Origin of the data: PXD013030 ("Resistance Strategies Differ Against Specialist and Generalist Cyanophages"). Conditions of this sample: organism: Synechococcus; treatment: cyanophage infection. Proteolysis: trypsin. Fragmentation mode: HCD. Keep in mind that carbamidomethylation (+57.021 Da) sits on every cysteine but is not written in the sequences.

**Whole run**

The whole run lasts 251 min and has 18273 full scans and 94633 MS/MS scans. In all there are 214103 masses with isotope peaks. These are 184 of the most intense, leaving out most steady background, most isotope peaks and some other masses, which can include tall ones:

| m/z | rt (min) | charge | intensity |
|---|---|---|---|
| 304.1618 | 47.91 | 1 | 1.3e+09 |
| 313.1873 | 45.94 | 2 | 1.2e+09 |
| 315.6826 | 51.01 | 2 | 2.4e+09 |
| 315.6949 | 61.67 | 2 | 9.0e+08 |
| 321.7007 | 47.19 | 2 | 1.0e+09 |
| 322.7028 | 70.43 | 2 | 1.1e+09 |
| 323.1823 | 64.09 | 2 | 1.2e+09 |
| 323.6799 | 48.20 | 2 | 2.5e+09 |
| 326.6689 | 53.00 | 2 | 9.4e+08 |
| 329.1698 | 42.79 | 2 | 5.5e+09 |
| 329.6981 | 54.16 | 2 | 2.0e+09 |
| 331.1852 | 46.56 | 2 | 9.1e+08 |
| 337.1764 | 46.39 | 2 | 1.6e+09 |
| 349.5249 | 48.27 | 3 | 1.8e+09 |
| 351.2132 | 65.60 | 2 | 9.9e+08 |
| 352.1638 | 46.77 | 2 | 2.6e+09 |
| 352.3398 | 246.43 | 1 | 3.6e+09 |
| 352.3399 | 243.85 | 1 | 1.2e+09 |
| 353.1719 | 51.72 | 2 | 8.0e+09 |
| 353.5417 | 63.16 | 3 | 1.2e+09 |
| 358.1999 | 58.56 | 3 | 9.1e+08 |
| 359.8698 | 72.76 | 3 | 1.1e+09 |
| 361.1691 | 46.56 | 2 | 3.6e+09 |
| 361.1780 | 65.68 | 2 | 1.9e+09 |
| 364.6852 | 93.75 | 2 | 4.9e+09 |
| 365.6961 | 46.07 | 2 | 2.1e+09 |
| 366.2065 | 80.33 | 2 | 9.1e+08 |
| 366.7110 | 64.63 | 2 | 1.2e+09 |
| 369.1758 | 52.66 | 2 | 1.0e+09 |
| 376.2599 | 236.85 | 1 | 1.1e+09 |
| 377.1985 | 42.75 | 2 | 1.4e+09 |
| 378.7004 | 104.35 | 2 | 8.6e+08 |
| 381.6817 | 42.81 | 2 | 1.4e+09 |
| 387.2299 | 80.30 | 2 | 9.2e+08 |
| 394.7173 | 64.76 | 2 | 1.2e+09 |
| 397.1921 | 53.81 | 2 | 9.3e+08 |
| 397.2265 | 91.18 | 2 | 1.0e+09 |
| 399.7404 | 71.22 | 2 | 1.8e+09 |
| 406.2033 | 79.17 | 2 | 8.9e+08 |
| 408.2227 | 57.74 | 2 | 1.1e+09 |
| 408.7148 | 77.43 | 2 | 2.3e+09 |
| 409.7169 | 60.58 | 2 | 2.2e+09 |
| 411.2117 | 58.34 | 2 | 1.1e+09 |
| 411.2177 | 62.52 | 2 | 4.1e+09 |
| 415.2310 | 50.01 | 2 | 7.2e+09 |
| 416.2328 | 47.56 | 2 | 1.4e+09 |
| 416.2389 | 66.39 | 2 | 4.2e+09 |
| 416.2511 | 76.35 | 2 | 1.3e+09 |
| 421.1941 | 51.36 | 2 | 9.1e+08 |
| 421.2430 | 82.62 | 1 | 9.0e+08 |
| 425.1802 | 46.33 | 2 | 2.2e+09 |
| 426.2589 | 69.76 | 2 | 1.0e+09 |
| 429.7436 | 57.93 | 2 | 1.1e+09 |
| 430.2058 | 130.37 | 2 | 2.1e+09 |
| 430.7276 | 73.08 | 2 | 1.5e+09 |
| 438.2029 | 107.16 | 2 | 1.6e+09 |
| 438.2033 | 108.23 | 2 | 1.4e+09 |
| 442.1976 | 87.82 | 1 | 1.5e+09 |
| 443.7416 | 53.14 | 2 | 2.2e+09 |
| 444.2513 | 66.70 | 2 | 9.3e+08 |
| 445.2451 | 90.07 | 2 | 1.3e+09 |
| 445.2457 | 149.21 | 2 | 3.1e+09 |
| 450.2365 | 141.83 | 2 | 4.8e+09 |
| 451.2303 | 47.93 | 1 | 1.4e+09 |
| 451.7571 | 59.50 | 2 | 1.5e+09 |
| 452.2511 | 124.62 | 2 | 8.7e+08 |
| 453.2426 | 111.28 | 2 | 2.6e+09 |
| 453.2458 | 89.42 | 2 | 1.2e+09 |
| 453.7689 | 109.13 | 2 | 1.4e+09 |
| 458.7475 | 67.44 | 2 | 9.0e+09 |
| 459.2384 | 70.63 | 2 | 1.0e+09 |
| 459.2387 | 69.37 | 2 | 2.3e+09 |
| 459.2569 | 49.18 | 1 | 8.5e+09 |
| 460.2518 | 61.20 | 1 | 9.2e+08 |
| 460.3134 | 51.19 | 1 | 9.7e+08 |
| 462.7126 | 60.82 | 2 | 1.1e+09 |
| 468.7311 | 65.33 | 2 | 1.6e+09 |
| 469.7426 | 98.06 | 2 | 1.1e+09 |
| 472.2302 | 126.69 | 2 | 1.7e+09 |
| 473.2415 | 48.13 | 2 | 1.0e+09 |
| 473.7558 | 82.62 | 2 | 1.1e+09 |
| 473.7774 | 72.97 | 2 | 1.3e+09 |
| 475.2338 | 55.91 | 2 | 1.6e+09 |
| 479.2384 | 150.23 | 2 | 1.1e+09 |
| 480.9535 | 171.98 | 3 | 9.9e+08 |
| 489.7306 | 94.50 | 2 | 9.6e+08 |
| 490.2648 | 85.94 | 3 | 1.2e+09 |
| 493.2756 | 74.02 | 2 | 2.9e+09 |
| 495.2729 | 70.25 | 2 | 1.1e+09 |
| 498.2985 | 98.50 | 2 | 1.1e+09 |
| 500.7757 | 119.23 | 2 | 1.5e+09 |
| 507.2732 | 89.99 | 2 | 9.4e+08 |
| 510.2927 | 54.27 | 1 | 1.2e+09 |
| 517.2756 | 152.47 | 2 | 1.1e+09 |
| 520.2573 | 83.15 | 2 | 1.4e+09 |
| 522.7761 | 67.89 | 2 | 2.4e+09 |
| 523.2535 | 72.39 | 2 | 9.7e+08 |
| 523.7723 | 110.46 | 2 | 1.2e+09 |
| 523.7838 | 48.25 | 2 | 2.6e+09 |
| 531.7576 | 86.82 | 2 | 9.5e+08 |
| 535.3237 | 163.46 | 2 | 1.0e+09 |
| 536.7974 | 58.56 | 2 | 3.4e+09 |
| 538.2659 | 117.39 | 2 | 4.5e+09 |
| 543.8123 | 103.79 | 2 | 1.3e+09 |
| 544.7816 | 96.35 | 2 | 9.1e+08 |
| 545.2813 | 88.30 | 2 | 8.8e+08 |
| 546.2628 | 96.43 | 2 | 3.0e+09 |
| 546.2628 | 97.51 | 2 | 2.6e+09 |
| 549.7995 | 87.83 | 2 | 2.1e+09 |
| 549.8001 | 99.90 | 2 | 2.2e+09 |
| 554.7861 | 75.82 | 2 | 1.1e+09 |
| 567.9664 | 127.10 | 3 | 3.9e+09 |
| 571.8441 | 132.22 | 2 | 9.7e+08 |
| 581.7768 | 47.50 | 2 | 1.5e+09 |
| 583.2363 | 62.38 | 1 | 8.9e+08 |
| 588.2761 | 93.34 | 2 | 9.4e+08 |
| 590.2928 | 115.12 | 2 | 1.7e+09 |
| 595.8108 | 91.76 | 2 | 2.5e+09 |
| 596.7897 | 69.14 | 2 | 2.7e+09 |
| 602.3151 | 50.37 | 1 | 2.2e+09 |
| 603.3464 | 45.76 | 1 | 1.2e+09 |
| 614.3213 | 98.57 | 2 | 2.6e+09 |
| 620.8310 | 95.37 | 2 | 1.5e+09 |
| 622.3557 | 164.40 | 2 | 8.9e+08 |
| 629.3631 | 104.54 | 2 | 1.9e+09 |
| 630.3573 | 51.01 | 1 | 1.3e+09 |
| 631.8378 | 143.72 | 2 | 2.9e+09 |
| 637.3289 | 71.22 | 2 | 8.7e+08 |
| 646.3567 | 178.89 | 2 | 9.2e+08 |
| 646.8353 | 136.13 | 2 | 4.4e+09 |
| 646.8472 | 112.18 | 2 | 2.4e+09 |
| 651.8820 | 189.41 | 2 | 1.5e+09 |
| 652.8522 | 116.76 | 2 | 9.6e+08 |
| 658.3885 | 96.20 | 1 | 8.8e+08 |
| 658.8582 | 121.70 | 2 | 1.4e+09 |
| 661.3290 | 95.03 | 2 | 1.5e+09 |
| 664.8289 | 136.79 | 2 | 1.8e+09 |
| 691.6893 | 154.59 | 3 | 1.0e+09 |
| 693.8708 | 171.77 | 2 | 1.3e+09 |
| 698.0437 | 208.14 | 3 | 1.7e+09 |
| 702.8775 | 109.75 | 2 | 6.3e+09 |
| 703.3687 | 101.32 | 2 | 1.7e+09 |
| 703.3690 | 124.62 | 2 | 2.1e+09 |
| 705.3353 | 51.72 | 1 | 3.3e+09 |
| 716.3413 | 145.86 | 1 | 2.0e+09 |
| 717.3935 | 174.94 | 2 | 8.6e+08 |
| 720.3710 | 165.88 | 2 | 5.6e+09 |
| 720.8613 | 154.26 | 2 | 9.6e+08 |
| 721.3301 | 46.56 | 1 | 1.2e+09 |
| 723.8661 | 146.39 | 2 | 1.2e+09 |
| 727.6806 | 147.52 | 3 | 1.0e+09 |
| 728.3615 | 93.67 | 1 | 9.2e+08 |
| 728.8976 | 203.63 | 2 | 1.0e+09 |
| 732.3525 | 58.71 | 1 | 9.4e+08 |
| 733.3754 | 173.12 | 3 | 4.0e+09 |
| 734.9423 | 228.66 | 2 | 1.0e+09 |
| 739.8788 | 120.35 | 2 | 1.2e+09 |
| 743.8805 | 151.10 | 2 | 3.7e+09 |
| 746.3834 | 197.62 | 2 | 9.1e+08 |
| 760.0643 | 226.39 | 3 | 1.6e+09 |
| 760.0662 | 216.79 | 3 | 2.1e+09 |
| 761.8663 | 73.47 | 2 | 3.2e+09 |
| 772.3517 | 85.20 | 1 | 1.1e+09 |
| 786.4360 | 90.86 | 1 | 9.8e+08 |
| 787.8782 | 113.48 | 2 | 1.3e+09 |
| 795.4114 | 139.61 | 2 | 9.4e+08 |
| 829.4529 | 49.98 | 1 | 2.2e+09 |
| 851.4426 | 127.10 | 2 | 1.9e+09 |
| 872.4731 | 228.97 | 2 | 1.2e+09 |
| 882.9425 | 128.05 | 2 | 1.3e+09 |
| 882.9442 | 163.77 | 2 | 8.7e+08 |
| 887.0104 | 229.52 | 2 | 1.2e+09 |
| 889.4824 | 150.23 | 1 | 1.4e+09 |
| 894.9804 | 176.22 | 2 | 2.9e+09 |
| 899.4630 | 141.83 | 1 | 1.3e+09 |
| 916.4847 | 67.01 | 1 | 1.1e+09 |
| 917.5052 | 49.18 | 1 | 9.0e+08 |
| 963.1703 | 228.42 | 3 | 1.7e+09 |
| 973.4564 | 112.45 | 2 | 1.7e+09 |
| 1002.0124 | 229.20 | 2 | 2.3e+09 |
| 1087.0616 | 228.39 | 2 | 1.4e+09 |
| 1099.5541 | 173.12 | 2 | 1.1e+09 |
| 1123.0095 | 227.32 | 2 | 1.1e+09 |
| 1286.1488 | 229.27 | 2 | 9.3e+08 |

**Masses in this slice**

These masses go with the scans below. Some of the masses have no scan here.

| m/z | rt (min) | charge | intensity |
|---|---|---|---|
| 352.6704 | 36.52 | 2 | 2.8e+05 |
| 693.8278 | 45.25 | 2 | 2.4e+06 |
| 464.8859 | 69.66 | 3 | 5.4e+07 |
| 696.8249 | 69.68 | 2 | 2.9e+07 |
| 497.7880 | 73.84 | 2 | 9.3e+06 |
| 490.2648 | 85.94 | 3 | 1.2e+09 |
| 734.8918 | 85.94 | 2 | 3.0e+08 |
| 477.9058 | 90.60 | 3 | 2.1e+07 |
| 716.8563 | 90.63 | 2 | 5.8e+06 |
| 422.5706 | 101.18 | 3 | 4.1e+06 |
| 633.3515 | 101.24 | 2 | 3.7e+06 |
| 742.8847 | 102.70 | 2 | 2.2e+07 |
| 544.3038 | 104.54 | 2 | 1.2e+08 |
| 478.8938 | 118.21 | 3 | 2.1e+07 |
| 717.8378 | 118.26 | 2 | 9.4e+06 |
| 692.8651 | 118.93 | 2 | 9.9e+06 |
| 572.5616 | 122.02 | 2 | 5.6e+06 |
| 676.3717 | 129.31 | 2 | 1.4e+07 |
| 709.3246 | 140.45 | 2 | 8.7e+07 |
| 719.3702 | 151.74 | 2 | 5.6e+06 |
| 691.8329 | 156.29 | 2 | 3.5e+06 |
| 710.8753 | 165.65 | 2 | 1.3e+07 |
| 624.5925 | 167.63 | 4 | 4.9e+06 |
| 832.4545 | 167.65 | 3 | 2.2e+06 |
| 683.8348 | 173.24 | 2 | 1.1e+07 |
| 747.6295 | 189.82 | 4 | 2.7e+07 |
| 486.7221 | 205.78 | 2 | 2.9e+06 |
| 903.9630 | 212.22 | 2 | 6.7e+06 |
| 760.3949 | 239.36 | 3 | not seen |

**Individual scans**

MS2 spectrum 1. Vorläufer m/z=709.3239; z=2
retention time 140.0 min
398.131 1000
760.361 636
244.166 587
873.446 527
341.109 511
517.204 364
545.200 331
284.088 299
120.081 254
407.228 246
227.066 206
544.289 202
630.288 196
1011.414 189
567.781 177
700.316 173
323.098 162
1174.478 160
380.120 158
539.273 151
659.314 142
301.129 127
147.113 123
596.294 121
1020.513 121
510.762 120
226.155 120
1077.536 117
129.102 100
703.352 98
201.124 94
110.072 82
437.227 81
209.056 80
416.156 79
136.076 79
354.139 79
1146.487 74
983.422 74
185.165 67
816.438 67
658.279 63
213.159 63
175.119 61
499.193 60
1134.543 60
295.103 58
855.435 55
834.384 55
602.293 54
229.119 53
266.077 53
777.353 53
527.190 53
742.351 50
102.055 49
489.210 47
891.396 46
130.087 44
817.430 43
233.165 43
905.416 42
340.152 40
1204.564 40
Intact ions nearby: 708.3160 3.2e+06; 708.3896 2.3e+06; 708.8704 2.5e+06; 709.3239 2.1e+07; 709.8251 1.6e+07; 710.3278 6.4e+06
Proposed peptide: EN[-17.0265]GGGFLTDHYPK, probability 75%
Fragment ions:
102.055 a1
110.072 immonium H
120.081 immonium F
129.102 y1-H2O
130.087 y1-NH3
136.076 immonium Y
147.113 y1
209.056 b2-H2O
226.155 y2-H2O
227.066 b2
244.166 y2
266.077 b3-H2O
284.088 b3
301.129 internal-HY
323.098 b4-H2O
341.109 b4
354.139 internal-TDH
380.120 b5-H2O
398.131 b5
407.228 y3
416.156 internal-DHY
437.227 y7^2
510.762 y8^2
517.204 a6
527.190 b6-H2O
539.273 y9^2
544.289 y4
545.200 b6
567.781 y10^2
596.294 y11^2
630.288 a7
658.279 b7
659.314 y5
700.316 prec-H2O^2
742.351 y6-H2O
760.361 y6
855.435 y7-H2O
873.446 y7
983.422 a10
1011.414 b10
1020.513 y8
1077.536 y9
1146.487 a11
1174.478 b11

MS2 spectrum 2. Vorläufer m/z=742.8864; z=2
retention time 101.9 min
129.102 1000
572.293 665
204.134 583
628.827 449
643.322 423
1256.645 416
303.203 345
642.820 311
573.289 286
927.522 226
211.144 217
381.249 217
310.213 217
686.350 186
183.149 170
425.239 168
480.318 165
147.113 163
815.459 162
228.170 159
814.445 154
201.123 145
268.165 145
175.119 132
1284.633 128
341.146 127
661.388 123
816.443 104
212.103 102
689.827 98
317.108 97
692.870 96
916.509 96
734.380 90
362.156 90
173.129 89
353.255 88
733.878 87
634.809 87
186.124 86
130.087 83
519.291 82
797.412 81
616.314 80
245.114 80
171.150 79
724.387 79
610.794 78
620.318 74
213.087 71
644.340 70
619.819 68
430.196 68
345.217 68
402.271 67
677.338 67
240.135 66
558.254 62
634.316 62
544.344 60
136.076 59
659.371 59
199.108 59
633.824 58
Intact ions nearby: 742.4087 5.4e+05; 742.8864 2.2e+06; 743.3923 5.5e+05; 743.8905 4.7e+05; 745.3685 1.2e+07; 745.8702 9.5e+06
Proposed peptide: LSGGDQLH[+15.9949]TGTVVGK, probability 90%
Fragment ions:
129.102 y1-H2O
130.087 y1-NH3
147.113 y1
173.129 a2
186.124 y2-H2O
201.123 b2
204.134 y2
240.135 b3-H2O
303.203 y3
317.108 internal-SGGD
402.271 y4
430.196 b5
519.291 y10-H2O^2
558.254 b6
633.824 y13-H2O^2
634.316 y13-NH3^2
642.820 y13^2
643.322 y13^2+i
661.388 y7
677.338 y14-H2O^2
686.350 y14^2
733.878 prec-H2O^2
734.380 prec-NH3^2
797.412 y8-NH3
814.445 y8
927.522 y9
1284.633 y13

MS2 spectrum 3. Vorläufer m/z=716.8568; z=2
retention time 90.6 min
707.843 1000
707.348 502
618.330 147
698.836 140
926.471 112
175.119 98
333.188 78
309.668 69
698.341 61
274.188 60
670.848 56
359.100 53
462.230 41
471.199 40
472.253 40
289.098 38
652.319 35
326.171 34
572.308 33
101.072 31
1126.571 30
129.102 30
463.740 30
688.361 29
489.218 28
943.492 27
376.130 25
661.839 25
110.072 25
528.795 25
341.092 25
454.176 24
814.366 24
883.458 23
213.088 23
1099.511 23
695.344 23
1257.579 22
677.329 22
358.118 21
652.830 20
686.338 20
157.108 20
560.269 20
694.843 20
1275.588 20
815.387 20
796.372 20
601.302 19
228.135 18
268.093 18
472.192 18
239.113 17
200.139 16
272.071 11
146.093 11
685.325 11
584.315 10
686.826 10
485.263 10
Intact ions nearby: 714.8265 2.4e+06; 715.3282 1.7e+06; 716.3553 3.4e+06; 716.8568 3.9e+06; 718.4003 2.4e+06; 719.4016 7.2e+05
Proposed peptide: QCSLPLDRETGR picked at isotope +1, probability 99%
Fragment ions:
101.072 a1
157.108 y1-H2O
175.119 y1
272.071 b2-NH3
289.098 b2
326.171 internal-PLD
333.188 y3
358.118 b3-H2O
359.100 b3-NH3
376.130 b3
462.230 y4
463.740 y8-NH3^2
471.199 b4-H2O
472.192 b4-NH3
472.253 y8^2
489.218 b4
528.795 y9^2
572.308 y10^2
601.302 y5-NH3
618.330 y5
652.319 y11^2
707.348 prec-H2O^2
707.843 prec-NH3^2
796.372 b7-H2O
814.366 b7
926.471 y8-NH3
943.492 y8
1099.511 b9
1126.571 y10-NH3
1257.579 b11

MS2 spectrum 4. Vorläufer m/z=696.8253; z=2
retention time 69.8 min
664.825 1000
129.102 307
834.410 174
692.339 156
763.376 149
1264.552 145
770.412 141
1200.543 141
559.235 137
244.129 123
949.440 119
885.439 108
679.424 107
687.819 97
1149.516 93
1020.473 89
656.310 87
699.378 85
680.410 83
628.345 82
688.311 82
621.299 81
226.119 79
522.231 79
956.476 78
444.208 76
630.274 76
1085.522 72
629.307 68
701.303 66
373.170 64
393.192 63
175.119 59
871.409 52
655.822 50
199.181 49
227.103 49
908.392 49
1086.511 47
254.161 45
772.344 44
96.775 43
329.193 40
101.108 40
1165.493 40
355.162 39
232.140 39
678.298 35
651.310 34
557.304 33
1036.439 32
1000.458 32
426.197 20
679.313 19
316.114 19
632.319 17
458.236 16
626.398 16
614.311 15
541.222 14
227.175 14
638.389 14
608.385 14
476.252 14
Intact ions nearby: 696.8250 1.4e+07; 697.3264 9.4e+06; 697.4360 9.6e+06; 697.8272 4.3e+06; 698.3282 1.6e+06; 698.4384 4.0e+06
Proposed peptide: KDEADAAAVEAM[+15.9949]R, probability 99%
Fragment ions:
101.108 a1
175.119 y1
226.119 b2-H2O
227.103 b2-NH3
244.129 b2
316.114 internal-DEA
329.193 y3-CH4SO
355.162 b3-H2O
373.170 b3
393.192 y3
426.197 b4-H2O
444.208 b4
458.236 y4-CH4SO
522.231 y4
541.222 b5-H2O
557.304 y5-CH4SO
559.235 b5
621.299 y5
630.274 b6
664.825 prec-CH4SO^2
687.819 prec-H2O^2
688.311 prec-NH3^2
692.339 y6
699.378 y7-CH4SO
701.303 b7
763.376 y7
770.412 y8-CH4SO
772.344 b8
834.410 y8
871.409 b9
885.439 y9-CH4SO
949.440 y9
956.476 y10-CH4SO
1000.458 b10
1020.473 y10
1085.522 y11-CH4SO
1149.516 y11
1200.543 y12-CH4SO
1264.552 y12

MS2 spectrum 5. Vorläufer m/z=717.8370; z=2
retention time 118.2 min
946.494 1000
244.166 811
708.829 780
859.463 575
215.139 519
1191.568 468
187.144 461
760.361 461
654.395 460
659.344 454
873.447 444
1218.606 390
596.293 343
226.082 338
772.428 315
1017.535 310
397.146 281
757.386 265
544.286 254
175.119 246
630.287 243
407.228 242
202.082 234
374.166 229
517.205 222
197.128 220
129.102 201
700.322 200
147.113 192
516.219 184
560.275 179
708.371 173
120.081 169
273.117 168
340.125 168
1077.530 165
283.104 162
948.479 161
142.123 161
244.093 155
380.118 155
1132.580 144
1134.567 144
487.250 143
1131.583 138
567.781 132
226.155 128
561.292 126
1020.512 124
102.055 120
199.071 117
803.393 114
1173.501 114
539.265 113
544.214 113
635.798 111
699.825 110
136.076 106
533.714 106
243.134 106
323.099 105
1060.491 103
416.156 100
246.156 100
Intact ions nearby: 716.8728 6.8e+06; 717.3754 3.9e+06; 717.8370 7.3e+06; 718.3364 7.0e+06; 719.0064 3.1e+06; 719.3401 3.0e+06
Proposed peptide: ENGGGFLTDHYPK, probability 99%
Fragment ions:
102.055 a1
120.081 immonium F
129.102 y1-H2O
136.076 immonium Y
147.113 y1
187.144 internal-LT-CO
197.128 internal-LT-H2O
215.139 internal-LT
226.082 b2-H2O
226.155 y2-H2O
244.093 b2
244.166 y2
273.117 a3
283.104 b3-H2O
340.125 b4-H2O
397.146 b5-H2O
407.228 y3
416.156 internal-DHY
517.205 internal-TDHY
539.265 y9^2
544.214 b6-H2O
544.286 y4
567.781 y10^2
596.293 y11^2
708.829 prec-H2O^2
760.361 y6
873.447 y7
1020.512 y8
1077.530 y9
1173.501 b11-H2O
1191.568 y11

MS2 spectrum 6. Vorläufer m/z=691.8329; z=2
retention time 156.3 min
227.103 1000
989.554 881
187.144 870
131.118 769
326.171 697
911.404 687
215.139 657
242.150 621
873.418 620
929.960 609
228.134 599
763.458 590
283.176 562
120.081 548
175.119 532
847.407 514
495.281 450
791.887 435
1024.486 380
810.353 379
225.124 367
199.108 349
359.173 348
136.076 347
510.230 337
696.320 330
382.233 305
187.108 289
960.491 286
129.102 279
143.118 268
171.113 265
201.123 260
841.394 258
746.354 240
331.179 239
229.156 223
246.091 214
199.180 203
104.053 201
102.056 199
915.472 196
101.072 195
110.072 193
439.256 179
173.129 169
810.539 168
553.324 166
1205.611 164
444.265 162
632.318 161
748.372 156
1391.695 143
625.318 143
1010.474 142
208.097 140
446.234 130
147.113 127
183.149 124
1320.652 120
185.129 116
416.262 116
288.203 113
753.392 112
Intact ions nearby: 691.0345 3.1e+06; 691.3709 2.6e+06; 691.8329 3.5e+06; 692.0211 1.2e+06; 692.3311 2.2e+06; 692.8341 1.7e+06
Proposed peptide: LGGMLTNWSTM[+15.9949]R, probability 98%
Fragment ions:
104.053 immonium M
143.118 a2
171.113 b2
175.119 y1
228.134 b3
246.091 internal-GGM
331.179 a4
359.173 b4
446.234 y4-CH4SO
510.230 y4
632.318 y5-CH4SO
696.320 y5
746.354 y6-CH4SO
810.353 y6
847.407 y7-CH4SO
873.418 b8
911.404 y7
960.491 y8-CH4SO
1024.486 y8

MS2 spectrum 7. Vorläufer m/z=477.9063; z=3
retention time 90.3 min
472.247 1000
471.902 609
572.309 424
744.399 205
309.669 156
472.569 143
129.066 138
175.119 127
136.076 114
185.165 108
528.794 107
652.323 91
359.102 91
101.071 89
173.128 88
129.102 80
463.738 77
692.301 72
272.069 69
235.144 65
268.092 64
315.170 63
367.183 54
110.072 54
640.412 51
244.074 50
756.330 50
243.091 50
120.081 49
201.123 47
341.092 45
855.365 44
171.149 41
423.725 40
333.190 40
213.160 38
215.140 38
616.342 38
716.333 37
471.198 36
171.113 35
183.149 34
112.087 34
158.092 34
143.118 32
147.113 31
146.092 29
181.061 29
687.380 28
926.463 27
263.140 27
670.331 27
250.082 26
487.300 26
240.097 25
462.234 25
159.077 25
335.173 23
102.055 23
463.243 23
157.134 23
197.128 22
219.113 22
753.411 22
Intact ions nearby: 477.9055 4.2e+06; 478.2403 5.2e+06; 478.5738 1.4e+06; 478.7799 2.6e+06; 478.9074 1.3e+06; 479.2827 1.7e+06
Proposed peptide: QCSLPLDRETGR, probability 99%
Fragment ions:
101.071 a1
102.055 immonium E
112.087 immonium R-NH3
158.092 y1-NH3
159.077 internal-TG
173.128 internal-SL-CO
175.119 y1
201.123 internal-SL
272.069 b2-NH3
309.669 y5^2
333.190 y3
359.102 b3-NH3
367.183 y6^2
423.725 y7^2
462.234 y4
463.243 y8-H2O^2
463.738 y8-NH3^2
471.198 b4-H2O
471.902 prec-H2O^3
472.247 y8^2
528.794 y9^2
572.309 y10^2
652.323 y11^2
716.333 y6-NH3
926.463 y8-NH3

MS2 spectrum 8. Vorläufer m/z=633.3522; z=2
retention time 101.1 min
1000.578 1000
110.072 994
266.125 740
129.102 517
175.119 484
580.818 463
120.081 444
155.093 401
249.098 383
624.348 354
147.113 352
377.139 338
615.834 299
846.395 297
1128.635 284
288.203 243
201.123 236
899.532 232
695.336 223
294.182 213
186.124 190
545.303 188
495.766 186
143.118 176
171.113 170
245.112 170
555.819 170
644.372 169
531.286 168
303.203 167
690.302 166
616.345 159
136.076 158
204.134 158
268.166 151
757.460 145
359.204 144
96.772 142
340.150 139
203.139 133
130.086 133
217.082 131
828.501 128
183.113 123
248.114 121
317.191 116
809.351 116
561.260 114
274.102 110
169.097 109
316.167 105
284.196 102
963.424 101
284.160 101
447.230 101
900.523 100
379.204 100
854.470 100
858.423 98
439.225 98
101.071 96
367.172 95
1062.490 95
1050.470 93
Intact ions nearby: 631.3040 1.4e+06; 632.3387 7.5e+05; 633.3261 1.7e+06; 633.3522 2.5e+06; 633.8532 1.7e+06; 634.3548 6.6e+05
Proposed peptide: HQTAALVAGELR, probability 99%
Fragment ions:
101.071 immonium Q
110.072 immonium H
175.119 y1
248.114 b2-H2O
249.098 b2-NH3
266.125 b2
284.196 internal-ALV
288.203 y2
367.172 b3
545.303 y5
555.819 y11-H2O^2
624.348 prec-H2O^2
644.372 y6
757.460 y7
828.501 y8
899.532 y9
1000.578 y10
1128.635 y11

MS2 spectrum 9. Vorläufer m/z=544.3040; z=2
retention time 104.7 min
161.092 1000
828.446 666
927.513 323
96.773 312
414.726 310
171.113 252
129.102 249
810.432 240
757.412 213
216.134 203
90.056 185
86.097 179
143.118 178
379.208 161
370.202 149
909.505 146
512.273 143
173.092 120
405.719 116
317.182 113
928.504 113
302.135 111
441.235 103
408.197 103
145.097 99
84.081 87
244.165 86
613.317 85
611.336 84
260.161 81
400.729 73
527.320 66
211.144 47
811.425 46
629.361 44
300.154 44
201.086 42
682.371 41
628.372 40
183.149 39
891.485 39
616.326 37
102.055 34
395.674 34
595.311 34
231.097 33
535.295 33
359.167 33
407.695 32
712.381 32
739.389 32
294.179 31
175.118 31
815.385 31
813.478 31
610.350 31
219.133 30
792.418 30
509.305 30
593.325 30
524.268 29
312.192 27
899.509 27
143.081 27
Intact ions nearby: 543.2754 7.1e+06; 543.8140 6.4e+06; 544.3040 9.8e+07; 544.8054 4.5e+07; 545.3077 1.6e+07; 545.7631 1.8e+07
Proposed peptide: SKTPLTEAVAA, probability 99%
Fragment ions:
84.081 immonium K-NH3
86.097 immonium L/I
90.056 y1
102.055 immonium E
143.081 y2-H2O
143.118 internal-AV-CO
161.092 y2
171.113 internal-AV
173.092 internal-EA-CO
183.149 internal-PL-CO
201.086 internal-EA
211.144 internal-PL
216.134 b2
231.097 internal-TE
260.161 y3
294.179 internal-TPL-H2O
300.154 b3-NH3
302.135 internal-TEA
312.192 internal-TPL
317.182 b3
370.202 b7-H2O^2
379.208 b7^2
405.719 b8-H2O^2
414.726 b8^2
441.235 internal-PLTE
509.305 b5-H2O
512.273 internal-PLTEA
527.320 b5
535.295 prec-H2O^2
610.350 b6-H2O
611.336 b6-NH3
628.372 b6
757.412 b7
810.432 b8-H2O
811.425 b8-NH3
828.446 b8
909.505 b9-H2O
927.513 b9

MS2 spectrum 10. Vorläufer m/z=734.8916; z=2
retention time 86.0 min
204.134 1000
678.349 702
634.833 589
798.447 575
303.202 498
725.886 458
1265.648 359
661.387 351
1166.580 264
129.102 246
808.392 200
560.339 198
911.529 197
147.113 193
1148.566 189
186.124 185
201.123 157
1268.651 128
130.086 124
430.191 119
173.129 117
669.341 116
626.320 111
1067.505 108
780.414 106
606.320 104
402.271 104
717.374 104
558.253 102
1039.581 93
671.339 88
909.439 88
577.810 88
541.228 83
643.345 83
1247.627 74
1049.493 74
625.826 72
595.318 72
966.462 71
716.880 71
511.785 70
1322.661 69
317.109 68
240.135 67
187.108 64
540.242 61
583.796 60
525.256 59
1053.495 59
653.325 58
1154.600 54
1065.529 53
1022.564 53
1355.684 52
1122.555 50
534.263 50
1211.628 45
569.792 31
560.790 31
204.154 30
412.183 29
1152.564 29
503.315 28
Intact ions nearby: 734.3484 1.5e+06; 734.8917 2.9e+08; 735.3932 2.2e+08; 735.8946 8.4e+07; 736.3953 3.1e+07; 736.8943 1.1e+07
Against scan 2, this peptide measures about 15.99 Da lighter. Shared peaks include scan 2's b2, b5, b6, y1, y2, y3, y4 and y7. Shifted by that mass, divided by the ion's charge: that scan's y8 to 798.447, y9 to 911.529, y13 to 1268.651, y13^2 to 634.833, y14^2 to 678.349.
Proposed peptide: LSGGDQLHTGTVVGK, probability 99%
Fragment ions:
129.102 y1-H2O
130.086 y1-NH3
147.113 y1
173.129 a2
186.124 y2-H2O
187.108 y2-NH3
201.123 b2
204.134 y2
240.135 b3-H2O
303.202 y3
317.109 internal-SGGD
402.271 y4
412.183 b5-H2O
430.191 b5
503.315 y5
511.785 y10-NH3^2
525.256 b11-H2O^2
534.263 b11^2
540.242 b6-H2O
541.228 b6-NH3
558.253 b6
560.339 y6
577.810 y11^2
583.796 b12^2
606.320 y12^2
625.826 y13-H2O^2
626.320 y13-NH3^2
634.833 y13^2
643.345 a7
653.325 b7-H2O
661.387 y7
669.341 y14-H2O^2
671.339 b7
678.349 y14^2
725.886 prec-H2O^2
798.447 y8
808.392 b8
909.439 b9
911.529 y9
966.462 b10
1022.564 y10-NH3
1039.581 y10
1049.493 b11-H2O
1067.505 b11
1148.566 b12-H2O
1166.580 b12
1211.628 y12
1247.627 b13-H2O
1265.648 b13
1268.651 y13
1322.661 b14
1355.684 y14

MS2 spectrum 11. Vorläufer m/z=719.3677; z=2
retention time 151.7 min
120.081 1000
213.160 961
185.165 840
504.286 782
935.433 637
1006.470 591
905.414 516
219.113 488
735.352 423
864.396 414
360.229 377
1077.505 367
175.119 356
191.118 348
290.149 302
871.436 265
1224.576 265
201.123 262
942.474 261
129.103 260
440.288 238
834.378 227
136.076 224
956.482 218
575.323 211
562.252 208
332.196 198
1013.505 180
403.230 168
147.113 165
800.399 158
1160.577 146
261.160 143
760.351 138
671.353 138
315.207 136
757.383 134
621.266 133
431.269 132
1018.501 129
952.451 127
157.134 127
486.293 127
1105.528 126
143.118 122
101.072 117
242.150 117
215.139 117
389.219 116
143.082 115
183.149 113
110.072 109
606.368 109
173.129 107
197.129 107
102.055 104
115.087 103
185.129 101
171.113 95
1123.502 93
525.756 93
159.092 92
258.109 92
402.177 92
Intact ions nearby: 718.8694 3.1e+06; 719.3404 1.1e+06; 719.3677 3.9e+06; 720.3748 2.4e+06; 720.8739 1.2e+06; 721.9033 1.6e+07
Proposed peptide: VLFAAAECAPM[+15.9949]IK picked at isotope +1, probability 95%
Fragment ions:
102.055 immonium E
115.087 internal-AA-CO
120.081 immonium F
129.103 y1-H2O
143.082 internal-AA
147.113 y1
185.165 a2
191.118 internal-FA-CO
213.160 b2
219.113 internal-FA
261.160 internal-LF
290.149 internal-FAA
332.196 internal-LFA
360.229 b3
389.219 y3-H2O
431.269 b4
440.288 y4-CH4SO
504.286 y4
575.323 y5
671.353 y6-CH4SO
735.352 y6
800.399 y7-CH4SO
864.396 y7
871.436 y8-CH4SO
935.433 y8
942.474 y9-CH4SO
1006.470 y9
1013.505 y10-CH4SO
1077.505 y10
1160.577 y11-CH4SO
1224.576 y11

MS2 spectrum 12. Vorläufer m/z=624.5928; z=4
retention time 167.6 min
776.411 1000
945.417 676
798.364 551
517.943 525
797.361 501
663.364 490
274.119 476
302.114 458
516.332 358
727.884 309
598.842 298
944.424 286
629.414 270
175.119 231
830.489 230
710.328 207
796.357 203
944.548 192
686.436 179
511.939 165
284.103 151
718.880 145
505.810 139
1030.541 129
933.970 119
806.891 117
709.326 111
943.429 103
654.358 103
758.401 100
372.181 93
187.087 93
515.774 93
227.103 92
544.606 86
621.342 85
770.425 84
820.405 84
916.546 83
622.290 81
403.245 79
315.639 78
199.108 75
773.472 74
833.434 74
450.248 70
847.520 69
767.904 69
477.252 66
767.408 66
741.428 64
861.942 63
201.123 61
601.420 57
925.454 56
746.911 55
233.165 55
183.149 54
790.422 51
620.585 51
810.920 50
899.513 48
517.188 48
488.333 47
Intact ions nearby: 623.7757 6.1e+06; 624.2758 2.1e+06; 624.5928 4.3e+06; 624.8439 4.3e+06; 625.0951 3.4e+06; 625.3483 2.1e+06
Proposed peptide: RFVLIGSGNPEEGELRPQLLDR, probability 99%
Fragment ions:
175.119 y1
199.108 internal-PE-CO
227.103 internal-PE
403.245 b3
488.333 a4
505.810 y8^2
516.332 b4
517.943 y13^3
598.842 y10^2
601.420 a5
629.414 b5
654.358 y11-H2O^2
663.364 y11^2
686.436 b6
718.880 y12-H2O^2
727.884 y12^2
741.428 y6
767.408 y13-H2O^2
767.904 y13-NH3^2
773.472 b7
776.411 y13^2
830.489 b8
833.434 y14^2
861.942 y15^2
925.454 y17-NH3^2
933.970 y17^2

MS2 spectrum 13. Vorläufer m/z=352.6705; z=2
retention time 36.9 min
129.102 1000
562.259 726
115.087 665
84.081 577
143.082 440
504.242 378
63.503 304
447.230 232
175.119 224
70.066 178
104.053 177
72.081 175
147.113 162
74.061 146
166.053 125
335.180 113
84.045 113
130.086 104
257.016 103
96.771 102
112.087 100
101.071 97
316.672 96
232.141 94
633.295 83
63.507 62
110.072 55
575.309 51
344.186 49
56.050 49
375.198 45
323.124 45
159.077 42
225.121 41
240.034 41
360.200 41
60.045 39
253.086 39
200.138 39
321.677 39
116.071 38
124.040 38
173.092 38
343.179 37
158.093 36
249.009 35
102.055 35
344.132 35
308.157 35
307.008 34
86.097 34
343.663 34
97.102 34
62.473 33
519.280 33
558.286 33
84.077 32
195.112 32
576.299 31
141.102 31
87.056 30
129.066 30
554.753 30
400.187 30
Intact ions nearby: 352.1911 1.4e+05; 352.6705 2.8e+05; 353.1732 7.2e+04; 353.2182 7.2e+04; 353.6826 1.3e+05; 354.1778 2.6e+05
Proposed peptide: AADSGAGR, probability 65% or ADASGAGR, probability 10%
The peaks leave doubt about the order of one residue pair.
Fragment ions (best match):
60.045 immonium S
112.087 immonium R-NH3
115.087 a2
143.082 b2
158.093 y1-NH3
175.119 y1
232.141 y2
343.663 prec-H2O^2
360.200 y4
447.230 y5
562.259 y6
633.295 y7

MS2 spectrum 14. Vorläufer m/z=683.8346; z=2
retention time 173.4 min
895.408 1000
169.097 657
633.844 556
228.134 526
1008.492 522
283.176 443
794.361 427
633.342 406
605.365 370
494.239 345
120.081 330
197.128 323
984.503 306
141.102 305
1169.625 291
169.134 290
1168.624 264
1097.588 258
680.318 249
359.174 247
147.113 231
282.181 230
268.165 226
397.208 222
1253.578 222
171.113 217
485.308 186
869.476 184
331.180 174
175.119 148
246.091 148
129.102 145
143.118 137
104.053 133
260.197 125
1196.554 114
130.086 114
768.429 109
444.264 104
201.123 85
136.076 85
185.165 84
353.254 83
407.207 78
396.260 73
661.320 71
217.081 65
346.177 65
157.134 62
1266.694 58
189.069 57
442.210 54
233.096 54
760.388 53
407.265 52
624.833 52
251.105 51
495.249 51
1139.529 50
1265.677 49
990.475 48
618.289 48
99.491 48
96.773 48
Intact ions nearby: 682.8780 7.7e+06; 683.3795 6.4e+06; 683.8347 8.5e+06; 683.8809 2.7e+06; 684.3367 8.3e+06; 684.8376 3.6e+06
Compared with scan 6, the neutral mass is about 16.00 Da lighter. The peaks in common include scan 6's b2, b3, b4 and y1. Shifted by that mass: that scan's y4 to 494.239, y5 to 680.318, y6 to 794.361, y7 to 895.408, y8 to 1008.492.
Proposed peptide: LGGMLTNWSTMR, probability 99%
Fragment ions:
104.053 immonium M
143.118 a2
171.113 b2
175.119 y1
228.134 b3
246.091 internal-GGM
331.180 a4
346.177 internal-MLT
359.174 b4
407.207 y3
494.239 y4
618.289 y11-H2O^2
680.318 y5
794.361 y6
895.408 y7
990.475 y8-H2O
1008.492 y8
1139.529 y9
1196.554 y10
1253.578 y11

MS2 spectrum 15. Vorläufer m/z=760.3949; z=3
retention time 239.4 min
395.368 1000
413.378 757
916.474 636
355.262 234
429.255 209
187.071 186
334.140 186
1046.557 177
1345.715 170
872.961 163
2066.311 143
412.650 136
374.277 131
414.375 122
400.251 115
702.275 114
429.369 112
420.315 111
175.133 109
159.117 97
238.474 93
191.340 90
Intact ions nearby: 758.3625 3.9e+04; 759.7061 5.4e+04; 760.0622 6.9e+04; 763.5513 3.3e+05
Proposed peptide: no peptide assigned

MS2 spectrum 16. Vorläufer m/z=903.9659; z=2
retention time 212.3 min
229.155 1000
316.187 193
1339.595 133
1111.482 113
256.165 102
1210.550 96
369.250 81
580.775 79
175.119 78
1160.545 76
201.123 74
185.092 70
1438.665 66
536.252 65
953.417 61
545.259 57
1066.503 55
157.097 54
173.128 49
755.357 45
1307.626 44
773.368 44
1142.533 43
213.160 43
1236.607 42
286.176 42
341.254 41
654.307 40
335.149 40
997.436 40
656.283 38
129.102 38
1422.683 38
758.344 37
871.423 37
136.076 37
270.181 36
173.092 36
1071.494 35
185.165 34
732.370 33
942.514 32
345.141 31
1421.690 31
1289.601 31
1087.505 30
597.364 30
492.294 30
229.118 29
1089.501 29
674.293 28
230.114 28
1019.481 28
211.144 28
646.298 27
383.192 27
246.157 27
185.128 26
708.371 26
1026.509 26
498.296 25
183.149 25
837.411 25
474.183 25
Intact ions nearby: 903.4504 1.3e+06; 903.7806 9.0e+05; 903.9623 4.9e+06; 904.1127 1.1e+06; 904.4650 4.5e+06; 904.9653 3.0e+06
Proposed peptide: VGVLVEVNCETDFVAR, probability 90%
Fragment ions:
129.102 a2
157.097 b2
175.119 y1
246.157 y2
256.165 b3
270.181 internal-GVL
341.254 a4
369.250 b4
492.294 y4
597.364 b6
708.371 y6
837.411 y7
997.436 y8
1111.482 y9
1210.550 y10
1339.595 y11
1438.665 y12

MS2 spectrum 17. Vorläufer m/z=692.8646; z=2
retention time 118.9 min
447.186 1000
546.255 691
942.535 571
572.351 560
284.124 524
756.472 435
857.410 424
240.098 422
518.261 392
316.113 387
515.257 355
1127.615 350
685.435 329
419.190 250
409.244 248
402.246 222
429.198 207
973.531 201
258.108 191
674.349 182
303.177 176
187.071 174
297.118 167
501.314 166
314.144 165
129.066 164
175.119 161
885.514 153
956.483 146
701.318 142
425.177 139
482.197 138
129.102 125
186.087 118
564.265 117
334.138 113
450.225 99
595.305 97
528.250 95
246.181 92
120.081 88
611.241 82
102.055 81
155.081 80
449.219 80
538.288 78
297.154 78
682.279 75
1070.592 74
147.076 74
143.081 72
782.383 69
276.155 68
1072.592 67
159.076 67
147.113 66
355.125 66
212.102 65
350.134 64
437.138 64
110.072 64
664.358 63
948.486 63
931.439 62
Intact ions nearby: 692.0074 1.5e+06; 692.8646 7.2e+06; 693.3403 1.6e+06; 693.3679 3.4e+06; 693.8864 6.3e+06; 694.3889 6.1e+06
Proposed peptide: EQGQGEAIAVNLR, probability 99%
Fragment ions:
102.055 a1
175.119 y1
240.098 b2-H2O
258.108 b2
297.118 b3-H2O
314.144 internal-QGQ
402.246 y3
425.177 b4-H2O
482.197 b5-H2O
501.314 y4
572.351 y5
611.241 b6-H2O
682.279 b7-H2O
685.435 y6
756.472 y7
885.514 y8
942.535 y9
1070.592 y10
1127.615 y11

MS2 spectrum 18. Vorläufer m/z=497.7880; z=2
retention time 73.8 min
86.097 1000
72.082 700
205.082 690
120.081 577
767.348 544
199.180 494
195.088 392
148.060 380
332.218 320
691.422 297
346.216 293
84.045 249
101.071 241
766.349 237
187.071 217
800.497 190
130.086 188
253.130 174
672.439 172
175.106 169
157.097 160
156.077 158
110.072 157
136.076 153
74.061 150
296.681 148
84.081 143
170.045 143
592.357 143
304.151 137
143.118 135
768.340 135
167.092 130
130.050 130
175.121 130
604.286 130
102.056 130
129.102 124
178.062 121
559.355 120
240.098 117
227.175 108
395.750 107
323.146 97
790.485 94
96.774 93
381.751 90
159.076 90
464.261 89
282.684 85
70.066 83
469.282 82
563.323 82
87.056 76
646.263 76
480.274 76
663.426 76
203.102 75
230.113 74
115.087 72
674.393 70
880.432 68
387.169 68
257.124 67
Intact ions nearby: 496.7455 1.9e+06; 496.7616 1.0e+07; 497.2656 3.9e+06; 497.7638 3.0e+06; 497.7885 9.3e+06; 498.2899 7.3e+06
Proposed peptide: KVHNLVVGE, probability 95%
Fragment ions:
72.082 immonium V
84.045 immonium E-H2O
84.081 immonium K-NH3
86.097 immonium L/I
87.056 immonium N
102.056 immonium E
110.072 immonium H
130.050 y1-H2O
148.060 y1
187.071 y2-H2O
205.082 y2
296.681 b5^2
304.151 y3
346.216 b6^2
395.750 b7^2
464.261 internal-VHNL
592.357 b5
663.426 a6
674.393 b6-NH3
691.422 b6
790.485 b7

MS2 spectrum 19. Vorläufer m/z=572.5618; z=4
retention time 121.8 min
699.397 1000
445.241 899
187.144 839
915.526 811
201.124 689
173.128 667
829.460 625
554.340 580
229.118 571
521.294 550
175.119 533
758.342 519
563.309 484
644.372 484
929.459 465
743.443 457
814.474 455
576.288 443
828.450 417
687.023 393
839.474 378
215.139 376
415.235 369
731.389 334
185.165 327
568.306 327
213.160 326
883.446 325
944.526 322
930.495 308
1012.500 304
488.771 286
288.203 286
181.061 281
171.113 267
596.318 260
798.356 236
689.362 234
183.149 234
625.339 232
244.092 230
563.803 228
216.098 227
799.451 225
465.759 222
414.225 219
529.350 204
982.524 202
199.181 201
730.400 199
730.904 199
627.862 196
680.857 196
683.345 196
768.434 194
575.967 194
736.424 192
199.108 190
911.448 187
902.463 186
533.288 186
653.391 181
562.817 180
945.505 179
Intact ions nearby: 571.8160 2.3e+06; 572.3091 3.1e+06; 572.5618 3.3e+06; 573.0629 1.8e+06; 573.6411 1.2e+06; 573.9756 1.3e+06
Proposed peptide: KVVAYHEVGHAIVGHLMPGGSK picked at isotope +1, probability 99%
Fragment ions:
414.225 b7^2
445.241 y5
533.288 b15^3
575.967 y17^3
576.288 y6
596.318 b11^2
680.857 y14^2
687.023 y20^3
689.362 y7
730.400 y15^2
730.904 b14^2
883.446 y9
982.524 y10

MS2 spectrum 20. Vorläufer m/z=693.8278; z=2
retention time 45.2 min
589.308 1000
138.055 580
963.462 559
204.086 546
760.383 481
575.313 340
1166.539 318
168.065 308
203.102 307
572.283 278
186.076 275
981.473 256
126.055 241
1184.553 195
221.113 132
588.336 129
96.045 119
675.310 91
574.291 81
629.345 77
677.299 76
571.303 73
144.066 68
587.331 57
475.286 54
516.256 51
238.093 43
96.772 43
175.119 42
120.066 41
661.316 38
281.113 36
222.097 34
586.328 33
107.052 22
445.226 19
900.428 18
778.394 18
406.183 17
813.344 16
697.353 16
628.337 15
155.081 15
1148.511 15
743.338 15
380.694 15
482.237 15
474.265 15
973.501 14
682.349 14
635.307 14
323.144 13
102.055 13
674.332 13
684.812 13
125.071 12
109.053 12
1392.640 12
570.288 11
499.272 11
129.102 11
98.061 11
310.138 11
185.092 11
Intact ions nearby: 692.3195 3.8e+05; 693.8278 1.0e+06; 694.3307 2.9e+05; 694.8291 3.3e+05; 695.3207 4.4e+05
Proposed peptide: no reliable match

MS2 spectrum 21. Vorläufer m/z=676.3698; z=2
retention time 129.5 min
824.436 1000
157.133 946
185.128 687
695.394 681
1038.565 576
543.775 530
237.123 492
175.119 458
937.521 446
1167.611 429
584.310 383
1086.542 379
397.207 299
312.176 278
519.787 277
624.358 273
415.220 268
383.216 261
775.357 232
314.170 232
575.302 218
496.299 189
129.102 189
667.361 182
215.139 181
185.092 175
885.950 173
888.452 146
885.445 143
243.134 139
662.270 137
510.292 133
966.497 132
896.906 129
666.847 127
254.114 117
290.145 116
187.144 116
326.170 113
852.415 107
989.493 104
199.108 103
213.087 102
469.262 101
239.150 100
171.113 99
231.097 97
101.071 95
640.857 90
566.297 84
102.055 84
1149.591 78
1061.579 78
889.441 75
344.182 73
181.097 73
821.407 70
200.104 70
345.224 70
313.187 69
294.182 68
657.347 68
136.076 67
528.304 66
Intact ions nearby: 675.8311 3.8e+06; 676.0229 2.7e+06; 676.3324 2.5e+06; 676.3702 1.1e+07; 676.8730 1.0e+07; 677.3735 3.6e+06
Proposed peptide: unknown

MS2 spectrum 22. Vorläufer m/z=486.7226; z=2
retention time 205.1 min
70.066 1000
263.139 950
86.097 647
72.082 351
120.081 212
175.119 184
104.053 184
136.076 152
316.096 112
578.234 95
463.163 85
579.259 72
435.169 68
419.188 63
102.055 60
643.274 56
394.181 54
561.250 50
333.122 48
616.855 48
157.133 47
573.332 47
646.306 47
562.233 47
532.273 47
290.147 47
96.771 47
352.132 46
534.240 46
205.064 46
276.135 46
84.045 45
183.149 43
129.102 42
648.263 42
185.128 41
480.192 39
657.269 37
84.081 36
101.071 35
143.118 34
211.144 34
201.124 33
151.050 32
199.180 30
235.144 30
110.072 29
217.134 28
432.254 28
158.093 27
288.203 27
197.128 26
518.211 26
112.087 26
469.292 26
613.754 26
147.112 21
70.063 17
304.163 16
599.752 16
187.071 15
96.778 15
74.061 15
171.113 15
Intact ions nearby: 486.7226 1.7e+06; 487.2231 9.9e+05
Proposed peptide: QGM[+15.9949]FVMPF, probability 95%
Fragment ions:
70.066 immonium P
72.082 immonium V
84.045 immonium Q-NH3
101.071 a1
104.053 immonium M
120.081 immonium F
158.093 a2
205.064 internal-GM[+15.9949]
263.139 y2
316.096 b3-NH3
333.122 b3
352.132 internal-GM[+15.9949]F
394.181 y3
463.163 b4-NH3
480.192 b4
561.250 b5-H2O
562.233 b5-NH3
579.259 b5
646.306 b6-CH4SO

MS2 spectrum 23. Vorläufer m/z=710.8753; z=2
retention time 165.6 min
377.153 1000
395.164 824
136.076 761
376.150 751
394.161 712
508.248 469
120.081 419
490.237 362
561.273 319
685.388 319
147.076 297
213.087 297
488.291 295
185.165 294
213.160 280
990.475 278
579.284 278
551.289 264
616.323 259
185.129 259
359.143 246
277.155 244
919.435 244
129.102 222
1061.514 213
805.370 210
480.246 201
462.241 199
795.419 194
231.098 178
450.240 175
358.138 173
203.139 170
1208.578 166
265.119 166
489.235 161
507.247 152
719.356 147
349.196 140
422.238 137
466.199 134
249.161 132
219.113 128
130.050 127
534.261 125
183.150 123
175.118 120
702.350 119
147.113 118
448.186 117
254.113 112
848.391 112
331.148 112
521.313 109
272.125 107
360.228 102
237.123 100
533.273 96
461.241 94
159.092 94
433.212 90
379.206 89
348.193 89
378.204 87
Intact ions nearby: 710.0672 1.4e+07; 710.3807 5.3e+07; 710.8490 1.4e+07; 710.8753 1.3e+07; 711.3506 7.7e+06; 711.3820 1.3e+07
Proposed peptide: VLFAAAECAPMIK, probability 99%
Fragment ions:
120.081 immonium F
129.102 y1-H2O
147.113 y1
185.165 a2
213.160 b2
360.228 b3
488.291 y4
702.350 prec-NH3^2
719.356 y6
848.391 y7
919.435 y8
990.475 y9
1061.514 y10
1208.578 y11

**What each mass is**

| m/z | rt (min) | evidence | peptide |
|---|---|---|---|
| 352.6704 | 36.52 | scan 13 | AADSGAGR (uncertain) |
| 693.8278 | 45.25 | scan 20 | no label |
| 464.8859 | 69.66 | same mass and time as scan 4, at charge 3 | KDEADAAAVEAM[+15.9949]R |
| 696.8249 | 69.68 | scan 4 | KDEADAAAVEAM[+15.9949]R |
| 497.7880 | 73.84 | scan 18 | KVHNLVVGE |
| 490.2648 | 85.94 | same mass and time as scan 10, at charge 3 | LSGGDQLHTGTVVGK |
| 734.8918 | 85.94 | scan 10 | LSGGDQLHTGTVVGK |
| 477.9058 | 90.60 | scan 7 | QCSLPLDRETGR |
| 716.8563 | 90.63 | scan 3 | QCSLPLDRETGR picked at isotope +1 |
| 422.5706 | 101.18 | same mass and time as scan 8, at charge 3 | HQTAALVAGELR |
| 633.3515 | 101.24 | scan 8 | HQTAALVAGELR |
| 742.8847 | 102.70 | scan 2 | LSGGDQLH[+15.9949]TGTVVGK |
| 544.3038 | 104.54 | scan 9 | SKTPLTEAVAA |
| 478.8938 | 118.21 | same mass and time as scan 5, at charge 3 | ENGGGFLTDHYPK |
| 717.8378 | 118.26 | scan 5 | ENGGGFLTDHYPK |
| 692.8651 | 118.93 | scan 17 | EQGQGEAIAVNLR |
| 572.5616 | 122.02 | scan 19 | KVVAYHEVGHAIVGHLMPGGSK picked at isotope +1 |
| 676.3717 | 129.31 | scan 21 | no label |
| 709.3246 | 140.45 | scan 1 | EN[-17.0265]GGGFLTDHYPK (uncertain) |
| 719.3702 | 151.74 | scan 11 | VLFAAAECAPM[+15.9949]IK picked at isotope +1 |
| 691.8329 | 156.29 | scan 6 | LGGMLTNWSTM[+15.9949]R |
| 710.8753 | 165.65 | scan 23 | VLFAAAECAPMIK |
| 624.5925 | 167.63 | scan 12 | RFVLIGSGNPEEGELRPQLLDR |
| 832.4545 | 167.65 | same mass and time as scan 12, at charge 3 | RFVLIGSGNPEEGELRPQLLDR |
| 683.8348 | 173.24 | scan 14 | LGGMLTNWSTMR |
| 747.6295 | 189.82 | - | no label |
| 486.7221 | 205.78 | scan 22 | QGM[+15.9949]FVMPF |
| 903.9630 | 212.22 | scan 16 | VGVLVEVNCETDFVAR |
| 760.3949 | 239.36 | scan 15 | no label |